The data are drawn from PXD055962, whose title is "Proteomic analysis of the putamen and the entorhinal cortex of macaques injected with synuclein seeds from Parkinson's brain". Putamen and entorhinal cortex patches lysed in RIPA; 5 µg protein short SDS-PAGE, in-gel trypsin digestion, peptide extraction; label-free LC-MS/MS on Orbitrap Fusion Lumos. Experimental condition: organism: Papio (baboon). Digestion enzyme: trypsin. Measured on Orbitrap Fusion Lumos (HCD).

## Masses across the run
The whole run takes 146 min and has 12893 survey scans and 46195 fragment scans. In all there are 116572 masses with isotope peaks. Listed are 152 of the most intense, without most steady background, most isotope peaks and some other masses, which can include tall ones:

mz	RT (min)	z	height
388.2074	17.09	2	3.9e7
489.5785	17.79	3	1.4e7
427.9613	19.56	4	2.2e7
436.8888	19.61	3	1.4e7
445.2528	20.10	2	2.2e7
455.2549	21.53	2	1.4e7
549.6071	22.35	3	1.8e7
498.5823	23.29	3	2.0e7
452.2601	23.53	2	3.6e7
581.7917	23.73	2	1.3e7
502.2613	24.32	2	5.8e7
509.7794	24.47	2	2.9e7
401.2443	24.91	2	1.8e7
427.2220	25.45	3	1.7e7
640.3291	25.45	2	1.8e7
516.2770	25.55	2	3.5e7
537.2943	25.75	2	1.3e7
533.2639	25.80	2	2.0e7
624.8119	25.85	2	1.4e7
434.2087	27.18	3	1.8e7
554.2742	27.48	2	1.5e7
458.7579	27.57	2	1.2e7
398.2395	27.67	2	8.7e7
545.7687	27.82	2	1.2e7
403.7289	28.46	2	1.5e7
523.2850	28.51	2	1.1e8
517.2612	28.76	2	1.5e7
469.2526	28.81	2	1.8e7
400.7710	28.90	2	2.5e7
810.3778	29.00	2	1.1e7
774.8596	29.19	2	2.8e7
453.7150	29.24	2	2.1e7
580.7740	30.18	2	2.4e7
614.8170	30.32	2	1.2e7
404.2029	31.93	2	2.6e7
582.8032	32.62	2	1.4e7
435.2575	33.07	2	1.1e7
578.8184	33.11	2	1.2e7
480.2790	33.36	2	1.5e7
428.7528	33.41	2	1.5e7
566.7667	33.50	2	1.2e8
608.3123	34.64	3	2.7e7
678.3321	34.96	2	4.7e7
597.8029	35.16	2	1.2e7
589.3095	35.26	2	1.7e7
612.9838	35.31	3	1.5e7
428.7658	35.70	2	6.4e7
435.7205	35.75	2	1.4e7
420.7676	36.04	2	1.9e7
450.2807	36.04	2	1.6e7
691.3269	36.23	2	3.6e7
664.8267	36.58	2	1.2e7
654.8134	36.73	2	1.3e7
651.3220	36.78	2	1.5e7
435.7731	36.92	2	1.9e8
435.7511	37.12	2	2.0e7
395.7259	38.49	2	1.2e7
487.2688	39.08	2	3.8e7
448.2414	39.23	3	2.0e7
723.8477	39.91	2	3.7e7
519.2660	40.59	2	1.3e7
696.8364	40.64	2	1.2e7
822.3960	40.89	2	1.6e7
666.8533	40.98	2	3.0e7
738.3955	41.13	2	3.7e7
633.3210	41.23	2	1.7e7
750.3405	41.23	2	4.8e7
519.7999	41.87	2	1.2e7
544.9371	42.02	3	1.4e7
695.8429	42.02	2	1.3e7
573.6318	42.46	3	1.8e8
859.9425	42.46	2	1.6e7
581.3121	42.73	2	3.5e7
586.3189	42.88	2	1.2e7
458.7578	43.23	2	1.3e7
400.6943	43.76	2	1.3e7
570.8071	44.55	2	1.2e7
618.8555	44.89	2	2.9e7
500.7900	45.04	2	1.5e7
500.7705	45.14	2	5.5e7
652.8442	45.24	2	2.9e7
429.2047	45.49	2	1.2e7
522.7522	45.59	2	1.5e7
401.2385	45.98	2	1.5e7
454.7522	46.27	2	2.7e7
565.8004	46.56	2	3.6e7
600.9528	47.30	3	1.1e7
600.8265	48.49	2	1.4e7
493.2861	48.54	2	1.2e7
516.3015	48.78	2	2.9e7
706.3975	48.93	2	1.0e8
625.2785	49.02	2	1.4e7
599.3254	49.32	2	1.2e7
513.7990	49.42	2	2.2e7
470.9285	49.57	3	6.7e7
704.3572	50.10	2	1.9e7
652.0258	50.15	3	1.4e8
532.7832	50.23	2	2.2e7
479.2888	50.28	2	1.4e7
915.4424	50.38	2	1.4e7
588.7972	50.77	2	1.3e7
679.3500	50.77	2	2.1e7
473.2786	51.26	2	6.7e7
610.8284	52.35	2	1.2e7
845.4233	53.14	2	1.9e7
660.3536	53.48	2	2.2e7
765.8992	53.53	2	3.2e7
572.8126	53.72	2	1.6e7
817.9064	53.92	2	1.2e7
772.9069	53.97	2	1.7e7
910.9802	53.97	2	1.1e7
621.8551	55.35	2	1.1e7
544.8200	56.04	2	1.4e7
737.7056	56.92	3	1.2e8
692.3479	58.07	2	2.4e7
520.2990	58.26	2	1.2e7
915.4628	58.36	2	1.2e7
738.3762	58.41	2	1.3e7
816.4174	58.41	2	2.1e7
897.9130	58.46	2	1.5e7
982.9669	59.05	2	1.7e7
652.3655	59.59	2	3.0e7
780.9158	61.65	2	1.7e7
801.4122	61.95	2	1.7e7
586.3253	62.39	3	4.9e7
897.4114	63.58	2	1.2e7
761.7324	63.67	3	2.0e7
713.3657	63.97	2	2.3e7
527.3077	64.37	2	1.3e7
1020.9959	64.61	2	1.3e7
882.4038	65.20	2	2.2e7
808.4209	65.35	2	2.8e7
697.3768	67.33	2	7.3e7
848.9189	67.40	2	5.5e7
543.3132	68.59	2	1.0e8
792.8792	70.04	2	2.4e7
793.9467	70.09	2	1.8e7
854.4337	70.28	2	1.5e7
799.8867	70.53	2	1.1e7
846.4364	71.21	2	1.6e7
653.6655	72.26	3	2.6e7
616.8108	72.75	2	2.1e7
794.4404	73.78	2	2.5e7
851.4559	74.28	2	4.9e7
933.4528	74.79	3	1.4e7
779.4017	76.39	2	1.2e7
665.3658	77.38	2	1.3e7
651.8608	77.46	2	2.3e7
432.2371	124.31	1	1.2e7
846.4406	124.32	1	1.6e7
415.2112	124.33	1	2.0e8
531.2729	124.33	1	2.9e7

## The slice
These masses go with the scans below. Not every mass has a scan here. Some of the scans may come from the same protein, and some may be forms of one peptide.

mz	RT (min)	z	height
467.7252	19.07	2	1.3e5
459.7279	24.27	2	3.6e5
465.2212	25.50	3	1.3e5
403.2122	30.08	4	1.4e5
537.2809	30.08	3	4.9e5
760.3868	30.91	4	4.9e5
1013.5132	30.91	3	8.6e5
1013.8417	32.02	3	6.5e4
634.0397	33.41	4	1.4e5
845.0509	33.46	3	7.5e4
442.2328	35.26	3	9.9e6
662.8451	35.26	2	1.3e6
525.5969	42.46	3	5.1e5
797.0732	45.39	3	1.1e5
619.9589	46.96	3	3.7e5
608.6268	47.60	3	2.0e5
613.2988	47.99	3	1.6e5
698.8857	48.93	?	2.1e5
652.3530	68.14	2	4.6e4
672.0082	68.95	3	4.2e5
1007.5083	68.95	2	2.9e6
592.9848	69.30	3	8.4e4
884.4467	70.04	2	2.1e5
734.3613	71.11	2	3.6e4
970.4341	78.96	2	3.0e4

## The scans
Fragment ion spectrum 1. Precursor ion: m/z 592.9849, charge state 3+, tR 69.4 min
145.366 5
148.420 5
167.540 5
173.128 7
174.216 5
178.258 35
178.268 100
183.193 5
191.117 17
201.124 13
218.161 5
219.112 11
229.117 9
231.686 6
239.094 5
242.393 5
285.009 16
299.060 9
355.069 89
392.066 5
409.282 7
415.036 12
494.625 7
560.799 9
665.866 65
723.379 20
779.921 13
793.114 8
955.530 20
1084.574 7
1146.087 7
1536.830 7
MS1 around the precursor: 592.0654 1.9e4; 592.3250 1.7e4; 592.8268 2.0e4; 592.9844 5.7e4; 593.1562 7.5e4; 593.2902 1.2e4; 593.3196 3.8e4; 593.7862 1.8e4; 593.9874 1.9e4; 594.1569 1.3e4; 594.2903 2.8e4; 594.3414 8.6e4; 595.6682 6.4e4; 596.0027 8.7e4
Assignment: AFIDPLGLPDRPFYR
Confidence: 0.90
Also possible: none close
Ions assigned: 560.799: y9^2; 665.866: y11^2; 723.379: y12^2; 779.921: y13^2; 219.112: b2; 191.117: a2

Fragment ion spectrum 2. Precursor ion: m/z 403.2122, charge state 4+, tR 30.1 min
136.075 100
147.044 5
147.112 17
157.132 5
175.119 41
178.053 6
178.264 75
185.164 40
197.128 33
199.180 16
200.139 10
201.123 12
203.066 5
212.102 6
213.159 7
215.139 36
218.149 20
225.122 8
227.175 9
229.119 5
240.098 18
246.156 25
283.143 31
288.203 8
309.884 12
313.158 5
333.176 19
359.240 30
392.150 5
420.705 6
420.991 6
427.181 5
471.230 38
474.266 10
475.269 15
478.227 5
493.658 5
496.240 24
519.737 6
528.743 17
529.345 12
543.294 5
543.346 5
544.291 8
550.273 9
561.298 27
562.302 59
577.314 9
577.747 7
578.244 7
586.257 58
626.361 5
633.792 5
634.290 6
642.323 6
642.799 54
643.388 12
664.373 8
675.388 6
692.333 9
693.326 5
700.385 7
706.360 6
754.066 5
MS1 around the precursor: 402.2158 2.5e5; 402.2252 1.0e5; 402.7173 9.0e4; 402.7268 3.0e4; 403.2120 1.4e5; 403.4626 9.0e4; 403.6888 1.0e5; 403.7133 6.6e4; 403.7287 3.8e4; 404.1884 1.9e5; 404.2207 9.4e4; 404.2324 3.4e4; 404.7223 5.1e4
Assignment: ILVLDDTNHERER
Confidence: 0.99
Also possible: none close
Ions assigned: 175.119: y1; 420.705: y6^2; 471.230: y7^2; 528.743: y8^2; 586.257: y9^2; 642.799: y10^2; 692.333: y11^2; 227.175: b2; 519.737: y8-H2O^2; 577.747: y9-NH3^2; 633.792: y10-H2O^2; 634.290: y10-NH3^2; 199.180: a2; 578.244: y9-NH3^2 isotope

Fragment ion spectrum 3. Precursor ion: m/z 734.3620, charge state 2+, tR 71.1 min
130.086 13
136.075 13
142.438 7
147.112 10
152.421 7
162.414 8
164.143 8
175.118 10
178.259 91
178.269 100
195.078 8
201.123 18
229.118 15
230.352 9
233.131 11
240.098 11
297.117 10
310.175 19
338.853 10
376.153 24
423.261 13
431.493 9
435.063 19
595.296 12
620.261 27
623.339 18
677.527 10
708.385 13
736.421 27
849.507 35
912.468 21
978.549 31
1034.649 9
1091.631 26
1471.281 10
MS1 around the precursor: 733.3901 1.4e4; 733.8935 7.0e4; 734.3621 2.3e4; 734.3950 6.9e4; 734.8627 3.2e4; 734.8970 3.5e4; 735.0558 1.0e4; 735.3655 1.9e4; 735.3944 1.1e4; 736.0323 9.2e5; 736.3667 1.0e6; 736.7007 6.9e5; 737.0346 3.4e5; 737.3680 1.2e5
Assignment: unidentified
Seems to contain ions of: VEM[+15.9949]LEIIEAIYK, charge 2, m/z 733.89; its peaks: 147.112: y1; 229.118: b2; 310.175: y2; 376.153: b3; 423.261: y3; 623.339: y5; 736.421: y6; 849.507: y7; 978.549: y8; 1091.631: y9

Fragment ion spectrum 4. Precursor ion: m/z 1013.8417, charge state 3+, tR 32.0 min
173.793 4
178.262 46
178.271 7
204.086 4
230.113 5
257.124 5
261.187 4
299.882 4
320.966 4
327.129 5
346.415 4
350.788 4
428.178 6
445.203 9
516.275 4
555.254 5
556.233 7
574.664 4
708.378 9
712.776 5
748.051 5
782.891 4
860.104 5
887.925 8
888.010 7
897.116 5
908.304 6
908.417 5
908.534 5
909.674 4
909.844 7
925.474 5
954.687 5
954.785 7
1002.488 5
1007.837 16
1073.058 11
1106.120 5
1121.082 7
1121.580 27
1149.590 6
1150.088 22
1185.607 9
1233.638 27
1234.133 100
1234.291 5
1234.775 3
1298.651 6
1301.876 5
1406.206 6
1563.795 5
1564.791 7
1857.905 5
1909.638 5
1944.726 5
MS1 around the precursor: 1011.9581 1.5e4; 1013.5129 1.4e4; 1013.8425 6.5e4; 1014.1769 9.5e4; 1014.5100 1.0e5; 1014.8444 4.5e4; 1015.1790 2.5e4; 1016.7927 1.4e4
Assignment: QTSQQPAGPPAQQRPPPQGGPPQ[+0.9840]PGPGPQR
Confidence: 0.40
Also possible: QTSQQPAGPPAQQRPPPQ[+0.9840]GGPPQPGPGPQR (confidence 0.25); QTSQQPAGPPAQ[+0.9840]QRPPPQGGPPQPGPGPQR (confidence 0.10); QTSQQPAGPPAQQ[+0.9840]RPPPQGGPPQPGPGPQR (confidence 0.05)
The fragments leave the site open.
Ions assigned, taking the likeliest candidate: 708.378: y7; 516.275: y10^2; 1564.791: y16; 782.891: y16^2; 1073.058: y21^2; 1121.580: y22^2; 1150.088: y23^2; 1185.607: y24^2; 1234.133: y25^2; 230.113: b2; 445.203: b4; 428.178: b4-NH3; 555.254: b5-H2O; 556.233: b5-NH3; 1007.837: prec-H2O^3; 257.124: int QQ

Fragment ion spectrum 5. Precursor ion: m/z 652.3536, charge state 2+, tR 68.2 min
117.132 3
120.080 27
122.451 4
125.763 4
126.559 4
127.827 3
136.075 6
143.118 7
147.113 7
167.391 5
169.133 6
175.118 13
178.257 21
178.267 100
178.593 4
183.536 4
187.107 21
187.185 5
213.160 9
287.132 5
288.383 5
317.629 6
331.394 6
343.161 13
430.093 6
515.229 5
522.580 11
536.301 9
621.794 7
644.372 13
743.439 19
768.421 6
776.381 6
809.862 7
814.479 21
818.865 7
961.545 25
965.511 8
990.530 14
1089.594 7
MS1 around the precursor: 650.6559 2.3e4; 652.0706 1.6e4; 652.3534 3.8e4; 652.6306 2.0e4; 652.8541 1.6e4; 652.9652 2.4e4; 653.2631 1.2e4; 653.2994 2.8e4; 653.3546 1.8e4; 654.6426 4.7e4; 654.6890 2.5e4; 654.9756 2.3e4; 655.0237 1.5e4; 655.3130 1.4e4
Assignment: DVQFAVEQVLR
Confidence: 0.99
Also possible: none close
Ions assigned: 175.118: y1; 644.372: y5; 743.439: y6; 814.479: y7; 961.545: y8; 1089.594: y9; 343.161: b3; 536.301: y9-H2O^2; 187.107: a2; 120.080: imm F

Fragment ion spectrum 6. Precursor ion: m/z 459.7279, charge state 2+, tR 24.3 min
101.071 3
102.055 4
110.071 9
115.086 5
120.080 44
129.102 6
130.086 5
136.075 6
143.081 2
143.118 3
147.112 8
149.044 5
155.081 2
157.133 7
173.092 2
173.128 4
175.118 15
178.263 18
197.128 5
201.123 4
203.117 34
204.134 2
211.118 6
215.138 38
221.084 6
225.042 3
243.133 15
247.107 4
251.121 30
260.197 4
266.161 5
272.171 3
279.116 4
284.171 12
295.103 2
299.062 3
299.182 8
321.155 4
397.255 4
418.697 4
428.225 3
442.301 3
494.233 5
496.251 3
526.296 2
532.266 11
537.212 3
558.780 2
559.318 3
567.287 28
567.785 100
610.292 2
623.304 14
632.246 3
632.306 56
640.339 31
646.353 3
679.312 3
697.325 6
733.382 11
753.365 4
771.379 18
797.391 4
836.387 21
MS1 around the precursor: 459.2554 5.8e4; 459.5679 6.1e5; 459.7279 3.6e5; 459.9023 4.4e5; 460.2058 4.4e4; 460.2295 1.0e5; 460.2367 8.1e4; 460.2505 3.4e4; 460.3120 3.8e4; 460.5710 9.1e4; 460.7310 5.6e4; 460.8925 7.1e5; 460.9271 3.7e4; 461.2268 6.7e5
Assignment: FMNELHK
Confidence: 0.99
Also possible: none close
Ions assigned: 147.112: y1; 284.171: y2; 397.255: y3; 526.296: y4; 640.339: y5; 771.379: y6; 279.116: b2; 129.102: y1-H2O; 130.086: y1-NH3; 266.161: y2-H2O; 753.365: y6-H2O; 251.121: a2; 494.233: int NELH; 102.055: imm E; 110.071: imm H; 120.080: imm F

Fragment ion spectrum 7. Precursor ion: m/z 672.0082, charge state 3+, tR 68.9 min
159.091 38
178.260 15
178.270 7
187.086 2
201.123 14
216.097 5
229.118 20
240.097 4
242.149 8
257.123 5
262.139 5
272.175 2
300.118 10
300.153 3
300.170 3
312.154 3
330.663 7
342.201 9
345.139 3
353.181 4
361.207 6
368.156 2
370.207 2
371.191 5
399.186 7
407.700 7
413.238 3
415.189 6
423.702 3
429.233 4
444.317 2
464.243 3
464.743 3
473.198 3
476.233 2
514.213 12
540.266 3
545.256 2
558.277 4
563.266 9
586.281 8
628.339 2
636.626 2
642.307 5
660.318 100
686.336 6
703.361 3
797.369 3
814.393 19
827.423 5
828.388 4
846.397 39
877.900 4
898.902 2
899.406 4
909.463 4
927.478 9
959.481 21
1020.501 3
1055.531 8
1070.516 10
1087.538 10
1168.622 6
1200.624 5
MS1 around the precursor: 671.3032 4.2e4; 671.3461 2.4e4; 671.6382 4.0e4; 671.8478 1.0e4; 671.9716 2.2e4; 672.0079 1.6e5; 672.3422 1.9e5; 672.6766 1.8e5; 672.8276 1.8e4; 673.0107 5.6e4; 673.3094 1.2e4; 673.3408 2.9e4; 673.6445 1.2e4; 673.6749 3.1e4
Assignment: VELSEQQLQLWPSDVDK
Confidence: 0.99
Also possible: none close
Ions assigned: 262.139: y2; 361.207: y3; 476.233: y4; 563.266: y5; 660.318: y6; 330.663: y6^2; 846.397: y7; 423.702: y7^2; 959.481: y8; 1087.538: y9; 1200.624: y10; 229.118: b2; 342.201: b3; 429.233: b4; 558.277: b5; 686.336: b6; 814.393: b7; 927.478: b8; 1055.531: b9; 1168.622: b10; 545.256: y5-H2O; 642.307: y6-H2O; 828.388: y7-H2O; 415.189: y7-NH3^2; 1070.516: y9-NH3; 540.266: b5-H2O; 797.369: b7-NH3; 909.463: b8-H2O; 201.123: a2; 242.149: int QL; 257.123: int QQ; 272.175: int LW-CO; 300.118: int PSD; 300.170: int LW; 345.139: int SEQ; 370.207: int QQL; 399.186: int PSDV; 473.198: int SEQQ; 514.213: int PSDVD; 159.091: imm W

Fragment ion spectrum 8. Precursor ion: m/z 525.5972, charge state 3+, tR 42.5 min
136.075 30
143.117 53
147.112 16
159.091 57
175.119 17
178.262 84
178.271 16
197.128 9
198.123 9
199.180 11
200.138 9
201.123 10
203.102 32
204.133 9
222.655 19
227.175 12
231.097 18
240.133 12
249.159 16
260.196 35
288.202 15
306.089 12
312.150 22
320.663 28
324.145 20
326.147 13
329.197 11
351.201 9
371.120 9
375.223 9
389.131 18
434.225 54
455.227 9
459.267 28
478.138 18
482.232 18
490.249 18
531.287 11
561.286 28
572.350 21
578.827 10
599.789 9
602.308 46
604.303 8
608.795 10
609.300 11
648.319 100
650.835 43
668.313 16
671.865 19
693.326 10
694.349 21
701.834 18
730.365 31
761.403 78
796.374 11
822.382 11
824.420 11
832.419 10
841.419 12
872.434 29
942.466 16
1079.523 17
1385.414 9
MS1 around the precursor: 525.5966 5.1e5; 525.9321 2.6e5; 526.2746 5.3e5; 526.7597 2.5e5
Assignment: EKNQWQLSADDLK
Confidence: 0.99
Also possible: none close
Ions assigned: 147.112: y1; 260.196: y2; 375.223: y3; 490.249: y4; 561.286: y5; 648.319: y6; 761.403: y7; 602.308: y10^2; 872.434: y8-NH3; 240.133: b2-H2O; 482.232: b4-H2O; 668.313: b5-H2O; 796.374: b6-H2O; 455.227: b7-H2O^2; 389.131: int SADD; 159.091: imm W

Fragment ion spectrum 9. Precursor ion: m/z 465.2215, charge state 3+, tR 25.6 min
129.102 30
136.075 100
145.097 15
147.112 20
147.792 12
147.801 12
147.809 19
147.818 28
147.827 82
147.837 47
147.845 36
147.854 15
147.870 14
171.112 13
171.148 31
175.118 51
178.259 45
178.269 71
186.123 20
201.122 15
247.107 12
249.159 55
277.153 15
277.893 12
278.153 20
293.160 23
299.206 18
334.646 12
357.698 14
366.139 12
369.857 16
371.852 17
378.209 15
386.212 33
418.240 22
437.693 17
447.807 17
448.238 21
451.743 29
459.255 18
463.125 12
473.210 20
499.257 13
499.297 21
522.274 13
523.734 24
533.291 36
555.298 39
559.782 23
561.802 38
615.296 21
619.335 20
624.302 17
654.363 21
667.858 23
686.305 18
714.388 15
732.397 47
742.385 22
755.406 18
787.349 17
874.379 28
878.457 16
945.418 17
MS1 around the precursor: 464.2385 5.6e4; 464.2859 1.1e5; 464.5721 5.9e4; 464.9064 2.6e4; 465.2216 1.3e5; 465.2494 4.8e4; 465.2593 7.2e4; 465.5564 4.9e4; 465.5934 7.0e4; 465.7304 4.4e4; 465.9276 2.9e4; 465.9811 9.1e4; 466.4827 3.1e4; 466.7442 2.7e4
Assignment: YLATASTMDH[+57.0215]AR
Confidence: 0.45
Also possible: YLATASTM[+57.0215]DHAR (confidence 0.25); YLATASTMD[+57.0215]HAR (confidence 0.05)
The fragments leave the site open.
Ions assigned, taking the likeliest candidate: 175.118: y1; 686.305: y5; 787.349: y6; 874.379: y7; 437.693: y7^2; 945.418: y8; 473.210: y8^2; 523.734: y9^2; 277.153: b2; 334.646: y5-H2O^2; 249.159: a2; 136.075: imm Y

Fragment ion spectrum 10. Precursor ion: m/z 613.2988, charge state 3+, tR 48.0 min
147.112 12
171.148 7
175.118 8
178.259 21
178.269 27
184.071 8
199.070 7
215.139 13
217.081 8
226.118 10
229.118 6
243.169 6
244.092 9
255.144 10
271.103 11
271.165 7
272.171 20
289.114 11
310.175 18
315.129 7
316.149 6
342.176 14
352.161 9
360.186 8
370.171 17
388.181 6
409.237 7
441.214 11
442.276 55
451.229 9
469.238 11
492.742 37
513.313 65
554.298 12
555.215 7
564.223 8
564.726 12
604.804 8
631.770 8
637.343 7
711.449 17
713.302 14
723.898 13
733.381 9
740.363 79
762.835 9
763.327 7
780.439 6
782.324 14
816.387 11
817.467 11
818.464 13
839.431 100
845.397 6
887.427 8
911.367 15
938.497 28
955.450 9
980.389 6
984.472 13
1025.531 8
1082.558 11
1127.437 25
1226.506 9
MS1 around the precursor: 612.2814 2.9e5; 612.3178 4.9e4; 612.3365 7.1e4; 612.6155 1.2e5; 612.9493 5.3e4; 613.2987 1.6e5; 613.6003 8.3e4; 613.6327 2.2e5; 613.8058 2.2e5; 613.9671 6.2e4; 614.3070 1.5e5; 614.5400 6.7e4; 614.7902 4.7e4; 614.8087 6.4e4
Assignment: no reliable match

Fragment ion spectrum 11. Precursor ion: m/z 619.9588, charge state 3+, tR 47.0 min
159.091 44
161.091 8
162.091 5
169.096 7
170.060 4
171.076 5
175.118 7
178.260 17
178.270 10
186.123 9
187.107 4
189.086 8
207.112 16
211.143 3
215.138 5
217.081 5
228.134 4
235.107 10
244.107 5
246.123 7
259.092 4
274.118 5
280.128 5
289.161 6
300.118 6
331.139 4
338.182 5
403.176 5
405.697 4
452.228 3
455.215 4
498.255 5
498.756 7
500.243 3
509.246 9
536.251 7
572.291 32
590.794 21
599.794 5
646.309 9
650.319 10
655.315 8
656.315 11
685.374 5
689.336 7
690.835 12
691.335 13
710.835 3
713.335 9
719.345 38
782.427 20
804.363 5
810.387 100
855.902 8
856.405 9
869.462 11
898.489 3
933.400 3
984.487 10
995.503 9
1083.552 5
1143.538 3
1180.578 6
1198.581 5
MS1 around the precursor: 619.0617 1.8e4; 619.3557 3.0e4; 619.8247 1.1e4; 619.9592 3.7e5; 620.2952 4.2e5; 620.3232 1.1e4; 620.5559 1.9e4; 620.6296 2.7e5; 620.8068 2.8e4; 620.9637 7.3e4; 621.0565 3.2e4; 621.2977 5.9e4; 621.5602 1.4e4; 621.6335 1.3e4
Assignment: FSWGAEGQK[+57.0215]PGFGYGGR
Confidence: 0.90
Also possible: none close
Ions assigned: 175.118: y1; 289.161: y3; 452.228: y4; 509.246: y5; 656.315: y6; 713.335: y7; 810.387: y8; 405.697: y8^2; 995.503: y9; 498.255: y9^2; 1180.578: y11; 590.794: y11^2; 655.315: y12^2; 690.835: y13^2; 719.345: y14^2; 855.902: y16^2; 235.107: b2; 646.309: y12-H2O^2; 710.835: y14-NH3^2; 403.176: b3-H2O; 207.112: a2; 244.107: int WG; 246.123: int SW-CO; 274.118: int SW; 331.139: int SWG; 500.243: int EGQK[+57.0215]; 159.091: imm W; 691.335: y13^2 isotope; 856.405: y16^2 isotope

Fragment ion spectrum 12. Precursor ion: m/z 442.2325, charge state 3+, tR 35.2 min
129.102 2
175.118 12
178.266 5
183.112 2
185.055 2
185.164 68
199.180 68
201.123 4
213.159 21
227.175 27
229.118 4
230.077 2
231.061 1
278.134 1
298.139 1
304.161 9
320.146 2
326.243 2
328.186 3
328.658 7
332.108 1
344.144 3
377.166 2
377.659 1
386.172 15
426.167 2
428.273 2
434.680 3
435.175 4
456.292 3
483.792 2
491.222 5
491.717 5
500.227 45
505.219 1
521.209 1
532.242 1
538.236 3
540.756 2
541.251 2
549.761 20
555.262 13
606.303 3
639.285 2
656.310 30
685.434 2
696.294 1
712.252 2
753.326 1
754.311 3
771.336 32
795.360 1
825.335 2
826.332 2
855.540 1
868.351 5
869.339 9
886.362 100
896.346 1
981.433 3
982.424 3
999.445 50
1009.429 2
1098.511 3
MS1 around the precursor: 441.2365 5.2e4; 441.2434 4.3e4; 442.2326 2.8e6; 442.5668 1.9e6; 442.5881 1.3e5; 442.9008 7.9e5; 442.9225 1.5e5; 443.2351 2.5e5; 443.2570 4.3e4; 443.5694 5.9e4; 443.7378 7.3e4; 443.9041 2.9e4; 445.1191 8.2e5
Relative to scan 2, this peptide measures about 285.14 Da lighter. Recurring here: that scan's b2 and y1. Shifted by that mass, divided by the ion's charge: scan 2's y6^2 to 278.134 (y4^2 here), y7^2 to 328.658 (y5^2 here), y8^2 to 386.172 (y6^2 here), y10^2 to 500.227 (y8^2 here), y11^2 to 549.761 (y9^2 here).
Assignment: ILVLDDTNHER
Confidence: 0.99
Also possible: none close
Ions assigned: 175.118: y1; 304.161: y2; 555.262: y4; 278.134: y4^2; 656.310: y5; 328.658: y5^2; 771.336: y6; 386.172: y6^2; 886.362: y7; 999.445: y8; 500.227: y8^2; 1098.511: y9; 549.761: y9^2; 606.303: y10^2; 227.175: b2; 326.243: b3; 538.236: y4-NH3; 639.285: y5-NH3; 320.146: y5-NH3^2; 753.326: y6-H2O; 754.311: y6-NH3; 377.166: y6-H2O^2; 377.659: y6-NH3^2; 868.351: y7-H2O; 869.339: y7-NH3; 434.680: y7-H2O^2; 435.175: y7-NH3^2; 981.433: y8-H2O; 982.424: y8-NH3; 491.222: y8-H2O^2; 491.717: y8-NH3^2; 540.756: y9-H2O^2; 541.251: y9-NH3^2; 199.180: a2; 185.164: int LV-CO; 201.123: int LD-CO; 213.159: int LV; 229.118: int LD; 231.061: int DD; 328.186: int VLD; 332.108: int DDT; 344.144: int LDD

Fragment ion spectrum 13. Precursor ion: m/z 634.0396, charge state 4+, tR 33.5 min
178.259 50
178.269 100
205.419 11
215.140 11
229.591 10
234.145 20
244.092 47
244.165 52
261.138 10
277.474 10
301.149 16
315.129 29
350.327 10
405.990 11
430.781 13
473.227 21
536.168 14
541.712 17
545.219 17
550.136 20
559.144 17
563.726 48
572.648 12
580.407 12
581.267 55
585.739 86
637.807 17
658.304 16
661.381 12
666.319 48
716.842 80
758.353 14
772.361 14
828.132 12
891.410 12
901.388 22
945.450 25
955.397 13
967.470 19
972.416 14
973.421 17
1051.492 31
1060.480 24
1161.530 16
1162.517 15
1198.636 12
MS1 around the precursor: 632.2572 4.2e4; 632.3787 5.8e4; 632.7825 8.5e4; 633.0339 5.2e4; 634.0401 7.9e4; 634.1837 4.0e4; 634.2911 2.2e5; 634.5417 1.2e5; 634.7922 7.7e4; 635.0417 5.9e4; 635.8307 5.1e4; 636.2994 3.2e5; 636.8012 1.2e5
Assignment: DQALKDDDAETGLTDGEEKEEPK
Confidence: 0.99
Also possible: none close
Ions assigned: 244.165: y2; 945.450: y8; 473.227: y8^2; 1060.480: y9; 1161.530: y10; 581.267: y10^2; 637.807: y11^2; 666.319: y12^2; 716.842: y13^2; 244.092: b2; 315.129: b3; 901.388: b8; 972.416: b9; 772.361: y14-H2O^2; 955.397: b9-NH3; 215.140: int LT

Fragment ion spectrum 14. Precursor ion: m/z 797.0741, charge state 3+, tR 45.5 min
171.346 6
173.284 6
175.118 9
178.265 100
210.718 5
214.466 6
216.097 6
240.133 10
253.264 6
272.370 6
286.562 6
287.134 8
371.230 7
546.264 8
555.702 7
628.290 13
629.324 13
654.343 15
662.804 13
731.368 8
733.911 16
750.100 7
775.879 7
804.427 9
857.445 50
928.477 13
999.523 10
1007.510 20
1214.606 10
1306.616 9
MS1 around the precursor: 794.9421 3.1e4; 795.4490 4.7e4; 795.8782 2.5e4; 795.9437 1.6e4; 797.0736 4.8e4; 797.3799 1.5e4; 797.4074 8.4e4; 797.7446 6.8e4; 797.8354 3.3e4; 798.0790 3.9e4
Assignment: LPSPTSAPQQPASQAAPLTQGQ[+0.9840]GR
Confidence: 0.45
Also possible: LPSPTSAPQQPASQAAPLTQ[+0.9840]GQGR (confidence 0.40)
The fragments leave the site open.
Ions assigned, taking the likeliest candidate: 175.118: y1; 546.264: y5; 857.445: y8; 928.477: y9; 999.523: y10; 1214.606: y12; 654.343: b7; 1007.510: b10; 240.133: int AAP; 287.134: int ASQ

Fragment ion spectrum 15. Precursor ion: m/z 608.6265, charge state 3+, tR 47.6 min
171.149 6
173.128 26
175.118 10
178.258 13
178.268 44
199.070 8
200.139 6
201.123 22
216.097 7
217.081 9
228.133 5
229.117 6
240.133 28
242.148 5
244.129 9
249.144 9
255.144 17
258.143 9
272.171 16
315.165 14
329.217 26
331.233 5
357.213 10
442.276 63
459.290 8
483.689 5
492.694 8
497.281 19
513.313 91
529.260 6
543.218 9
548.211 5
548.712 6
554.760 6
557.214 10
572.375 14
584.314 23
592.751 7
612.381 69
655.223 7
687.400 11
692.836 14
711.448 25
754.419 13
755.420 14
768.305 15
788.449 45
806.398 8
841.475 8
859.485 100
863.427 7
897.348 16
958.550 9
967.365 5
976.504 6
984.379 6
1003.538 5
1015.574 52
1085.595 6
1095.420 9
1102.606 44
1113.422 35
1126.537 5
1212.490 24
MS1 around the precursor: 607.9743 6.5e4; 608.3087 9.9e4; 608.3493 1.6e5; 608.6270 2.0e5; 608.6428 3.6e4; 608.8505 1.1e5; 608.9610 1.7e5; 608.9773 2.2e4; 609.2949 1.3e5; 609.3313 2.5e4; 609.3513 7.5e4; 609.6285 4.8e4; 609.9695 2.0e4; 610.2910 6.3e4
Assignment: GQDHC[+57.0215]GIESEVVAGIPR
Confidence: 0.99
Also possible: none close
Ions assigned: 175.118: y1; 272.171: y2; 442.276: y4; 513.313: y5; 612.381: y6; 711.448: y7; 655.223: b6; 768.305: b7; 897.348: b8; 984.379: b9; 492.694: b9^2; 1113.422: b10; 557.214: b10^2; 1212.490: b11; 255.144: y2-NH3; 483.689: b9-H2O^2; 1095.420: b10-H2O; 548.211: b10-H2O^2; 228.133: int VAG; 242.148: int AGI; 548.712: b10-H2O^2 isotope
Looks chimeric with: ISGVATDIQALK, charge 2, m/z 608.35; its peaks: 201.123: b2; 258.143: b3; 331.233: y3; 357.213: b4; 459.290: y4; 572.375: y5; 687.400: y6; 788.449: y7; 859.485: y8; 958.550: y9; 1015.574: y10; 1102.606: y11

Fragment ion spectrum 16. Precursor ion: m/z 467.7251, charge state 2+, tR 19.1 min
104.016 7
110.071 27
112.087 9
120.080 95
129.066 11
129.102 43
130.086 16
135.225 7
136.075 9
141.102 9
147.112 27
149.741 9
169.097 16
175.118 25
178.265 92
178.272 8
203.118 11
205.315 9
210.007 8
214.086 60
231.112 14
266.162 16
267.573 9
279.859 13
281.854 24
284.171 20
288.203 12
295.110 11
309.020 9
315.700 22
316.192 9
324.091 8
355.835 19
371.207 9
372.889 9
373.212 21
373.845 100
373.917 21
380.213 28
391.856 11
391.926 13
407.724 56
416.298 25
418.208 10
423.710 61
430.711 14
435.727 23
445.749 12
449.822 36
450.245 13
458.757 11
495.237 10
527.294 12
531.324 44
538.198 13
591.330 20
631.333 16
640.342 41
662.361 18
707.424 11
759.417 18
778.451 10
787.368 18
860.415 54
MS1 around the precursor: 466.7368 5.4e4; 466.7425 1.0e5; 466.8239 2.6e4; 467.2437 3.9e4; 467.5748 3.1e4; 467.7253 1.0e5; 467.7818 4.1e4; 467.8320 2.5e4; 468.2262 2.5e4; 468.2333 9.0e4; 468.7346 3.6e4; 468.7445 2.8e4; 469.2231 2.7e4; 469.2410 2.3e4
Relative to scan 6, this peptide measures about 15.99 Da heavier. Recurring here: scan 6's y1, y2 and y5. Moved by the same mass: that scan's b2 to 295.110, y6 to 787.368.
Assignment: FM[+15.9949]NELHK
Confidence: 0.99
Also possible: none close
Ions assigned: 147.112: y1; 284.171: y2; 640.342: y5; 787.368: y6; 295.110: b2; 538.198: b4; 129.102: y1-H2O; 130.086: y1-NH3; 266.162: y2-H2O; 231.112: b2-CH4SO; 435.727: prec-CH4SO^2; 110.071: imm H; 120.080: imm F

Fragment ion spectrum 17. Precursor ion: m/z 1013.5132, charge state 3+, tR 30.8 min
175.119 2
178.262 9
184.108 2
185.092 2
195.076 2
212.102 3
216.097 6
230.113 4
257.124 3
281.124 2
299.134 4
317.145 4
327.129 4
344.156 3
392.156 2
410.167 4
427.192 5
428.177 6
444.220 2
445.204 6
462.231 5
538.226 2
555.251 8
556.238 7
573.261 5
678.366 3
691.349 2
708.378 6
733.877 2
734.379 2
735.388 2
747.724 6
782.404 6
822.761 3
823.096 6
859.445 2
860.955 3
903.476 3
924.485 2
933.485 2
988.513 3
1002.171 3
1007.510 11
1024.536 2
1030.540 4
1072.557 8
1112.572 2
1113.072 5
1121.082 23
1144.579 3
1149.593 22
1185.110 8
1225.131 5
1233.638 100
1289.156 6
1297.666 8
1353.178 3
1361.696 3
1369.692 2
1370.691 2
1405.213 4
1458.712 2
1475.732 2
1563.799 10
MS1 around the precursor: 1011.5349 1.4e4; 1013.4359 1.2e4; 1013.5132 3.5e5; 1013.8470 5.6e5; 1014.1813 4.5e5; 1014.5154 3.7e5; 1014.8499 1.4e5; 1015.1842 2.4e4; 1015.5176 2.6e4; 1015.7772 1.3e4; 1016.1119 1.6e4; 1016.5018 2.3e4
Assignment: QTSQQPAGPPAQQRPPPQGGPPQPGPGPQR
Confidence: 0.99
Also possible: none close
Ions assigned: 175.119: y1; 708.378: y7; 933.485: y9; 1030.540: y10; 1144.579: y12; 1369.692: y14; 733.877: y15^2; 1563.799: y16; 782.404: y16^2; 924.485: y18^2; 988.513: y19^2; 1072.557: y21^2; 1121.082: y22^2; 1149.593: y23^2; 1185.110: y24^2; 1233.638: y25^2; 1297.666: y26^2; 1361.696: y27^2; 1405.213: y28^2; 230.113: b2; 317.145: b3; 445.204: b4; 573.261: b5; 1475.732: b14; 691.349: y7-NH3; 1112.572: y22-NH3^2; 1225.131: y25-NH3^2; 1289.156: y26-NH3^2; 1353.178: y27-NH3^2; 212.102: b2-H2O; 299.134: b3-H2O; 427.192: b4-H2O; 428.177: b4-NH3; 555.251: b5-H2O; 556.238: b5-NH3; 1458.712: b14-NH3; 1007.510: prec-H2O^3; 216.097: int SQ; 257.124: int QQ; 344.156: int SQQ; 678.366: int PPAQQR; 734.379: y15^2 isotope; 1370.691: y14 isotope

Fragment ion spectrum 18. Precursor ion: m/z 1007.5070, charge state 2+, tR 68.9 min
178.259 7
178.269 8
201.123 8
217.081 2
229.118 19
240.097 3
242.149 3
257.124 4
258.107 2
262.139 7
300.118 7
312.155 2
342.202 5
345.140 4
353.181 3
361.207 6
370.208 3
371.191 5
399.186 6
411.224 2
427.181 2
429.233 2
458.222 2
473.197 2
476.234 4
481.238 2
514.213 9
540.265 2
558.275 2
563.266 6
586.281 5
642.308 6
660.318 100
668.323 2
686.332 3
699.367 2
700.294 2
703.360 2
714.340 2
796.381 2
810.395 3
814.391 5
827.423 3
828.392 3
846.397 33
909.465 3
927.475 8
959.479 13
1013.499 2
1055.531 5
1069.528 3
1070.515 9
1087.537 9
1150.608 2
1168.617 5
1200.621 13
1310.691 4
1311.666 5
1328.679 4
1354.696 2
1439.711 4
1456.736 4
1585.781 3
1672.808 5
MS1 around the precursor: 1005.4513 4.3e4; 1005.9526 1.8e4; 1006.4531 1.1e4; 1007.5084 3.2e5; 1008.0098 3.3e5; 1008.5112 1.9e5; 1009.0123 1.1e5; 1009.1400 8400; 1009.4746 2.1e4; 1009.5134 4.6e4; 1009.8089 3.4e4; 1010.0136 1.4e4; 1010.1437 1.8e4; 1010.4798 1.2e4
Same neutral mass as scan 7, in a different charge state and at about the same time. Shared peaks include that scan's y3, y4, y5, y6, y7, y8, y9 and y10.
Assignment: VELSEQQLQLWPSDVDK
Confidence: 0.99
Also possible: none close
Ions assigned: 262.139: y2; 361.207: y3; 476.234: y4; 563.266: y5; 660.318: y6; 846.397: y7; 959.479: y8; 1087.537: y9; 1200.621: y10; 1328.679: y11; 1456.736: y12; 1585.781: y13; 1672.808: y14; 229.118: b2; 342.202: b3; 429.233: b4; 558.275: b5; 686.332: b6; 814.391: b7; 927.475: b8; 1055.531: b9; 1168.617: b10; 1354.696: b11; 458.222: y4-H2O; 642.308: y6-H2O; 828.392: y7-H2O; 1069.528: y9-H2O; 1070.515: y9-NH3; 1439.711: y12-NH3; 411.224: b4-H2O; 540.265: b5-H2O; 668.323: b6-H2O; 796.381: b7-H2O; 909.465: b8-H2O; 1150.608: b10-H2O; 201.123: a2; 217.081: int SE; 240.097: int EQ-H2O; 242.149: int QL; 257.124: int QQ; 258.107: int EQ; 300.118: int PSD; 345.140: int SEQ; 370.208: int QQL; 399.186: int PSDV; 473.197: int SEQQ; 514.213: int PSDVD

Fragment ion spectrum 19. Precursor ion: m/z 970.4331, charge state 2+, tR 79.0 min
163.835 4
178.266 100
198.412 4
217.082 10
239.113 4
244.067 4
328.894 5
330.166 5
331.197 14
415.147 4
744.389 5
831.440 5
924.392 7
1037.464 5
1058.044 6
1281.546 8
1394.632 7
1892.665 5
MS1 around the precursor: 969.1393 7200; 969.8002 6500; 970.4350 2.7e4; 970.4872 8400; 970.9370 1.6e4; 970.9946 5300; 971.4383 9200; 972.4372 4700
Assignment: SESELIDELSEDFDPSK
Confidence: 0.90
Also possible: none close
Ions assigned: 331.197: y3; 924.392: y8; 1281.546: y11; 1394.632: y12; 217.082: b2; 415.147: b4-H2O; 330.166: int SEL

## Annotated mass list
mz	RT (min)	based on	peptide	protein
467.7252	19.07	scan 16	FM[+15.9949]NELHK	SYT1
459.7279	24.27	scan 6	FMNELHK	SYT1
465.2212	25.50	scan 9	YLATASTMDH[+57.0215]AR (only a guess)	MBP, if the peptide is right
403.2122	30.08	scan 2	ILVLDDTNHERER	CNP
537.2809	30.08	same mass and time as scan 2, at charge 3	ILVLDDTNHERER	CNP
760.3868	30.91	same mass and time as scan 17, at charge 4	QTSQQPAGPPAQQRPPPQGGPPQPGPGPQR	SYN1
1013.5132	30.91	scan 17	QTSQQPAGPPAQQRPPPQGGPPQPGPGPQR	SYN1
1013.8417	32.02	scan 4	QTSQQPAGPPAQQRPPPQGGPPQ[+0.9840]PGPGPQR (site uncertain)	SYN1
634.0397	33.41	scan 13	DQALKDDDAETGLTDGEEKEEPK	SYT1
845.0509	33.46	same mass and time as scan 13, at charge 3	DQALKDDDAETGLTDGEEKEEPK	SYT1
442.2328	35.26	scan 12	ILVLDDTNHER	CNP
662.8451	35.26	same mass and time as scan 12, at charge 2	ILVLDDTNHER	CNP
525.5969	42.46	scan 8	EKNQWQLSADDLK	CNP
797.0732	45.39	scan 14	LPSPTSAPQQPASQAAPLTQGQ[+0.9840]GR (site uncertain)	SYN1
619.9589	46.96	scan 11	FSWGAEGQK[+57.0215]PGFGYGGR	MBP
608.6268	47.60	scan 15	GQDHC[+57.0215]GIESEVVAGIPR	CTSB
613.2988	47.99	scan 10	no label	-
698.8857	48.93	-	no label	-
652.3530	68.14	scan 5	DVQFAVEQVLR	APEH
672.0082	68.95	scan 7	VELSEQQLQLWPSDVDK	CNP
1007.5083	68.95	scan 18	VELSEQQLQLWPSDVDK	CNP
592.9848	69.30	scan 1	AFIDPLGLPDRPFYR	FOLH1
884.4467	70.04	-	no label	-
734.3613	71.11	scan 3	no label	-
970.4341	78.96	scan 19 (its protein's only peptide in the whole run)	SESELIDELSEDFDPSK	Calpastatin (A0A096MLW8) (rests on one peptide)

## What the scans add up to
- Scans 2, 7, 8, 12 and 18: 4 peptides of 2',3'-cyclic-nucleotide 3'-phosphodiesterase (CNP, A0A096P5R1, Papio anubis). These scans cover residues 118-130, 163-175 and 300-316 of its 421 residues.
- Scans 4, 14 and 17: 2 peptides of Synapsin-1 (SYN1, A0A096NAC9, Papio anubis). These scans cover residues 447-476 and 508-531 of its 705 residues.
- Scans 6, 13 and 16: 2 peptides of Synaptotagmin (SYT1, A0A096MSC6, Papio anubis). These scans cover residues 130-136 and 199-221 of its 505 residues.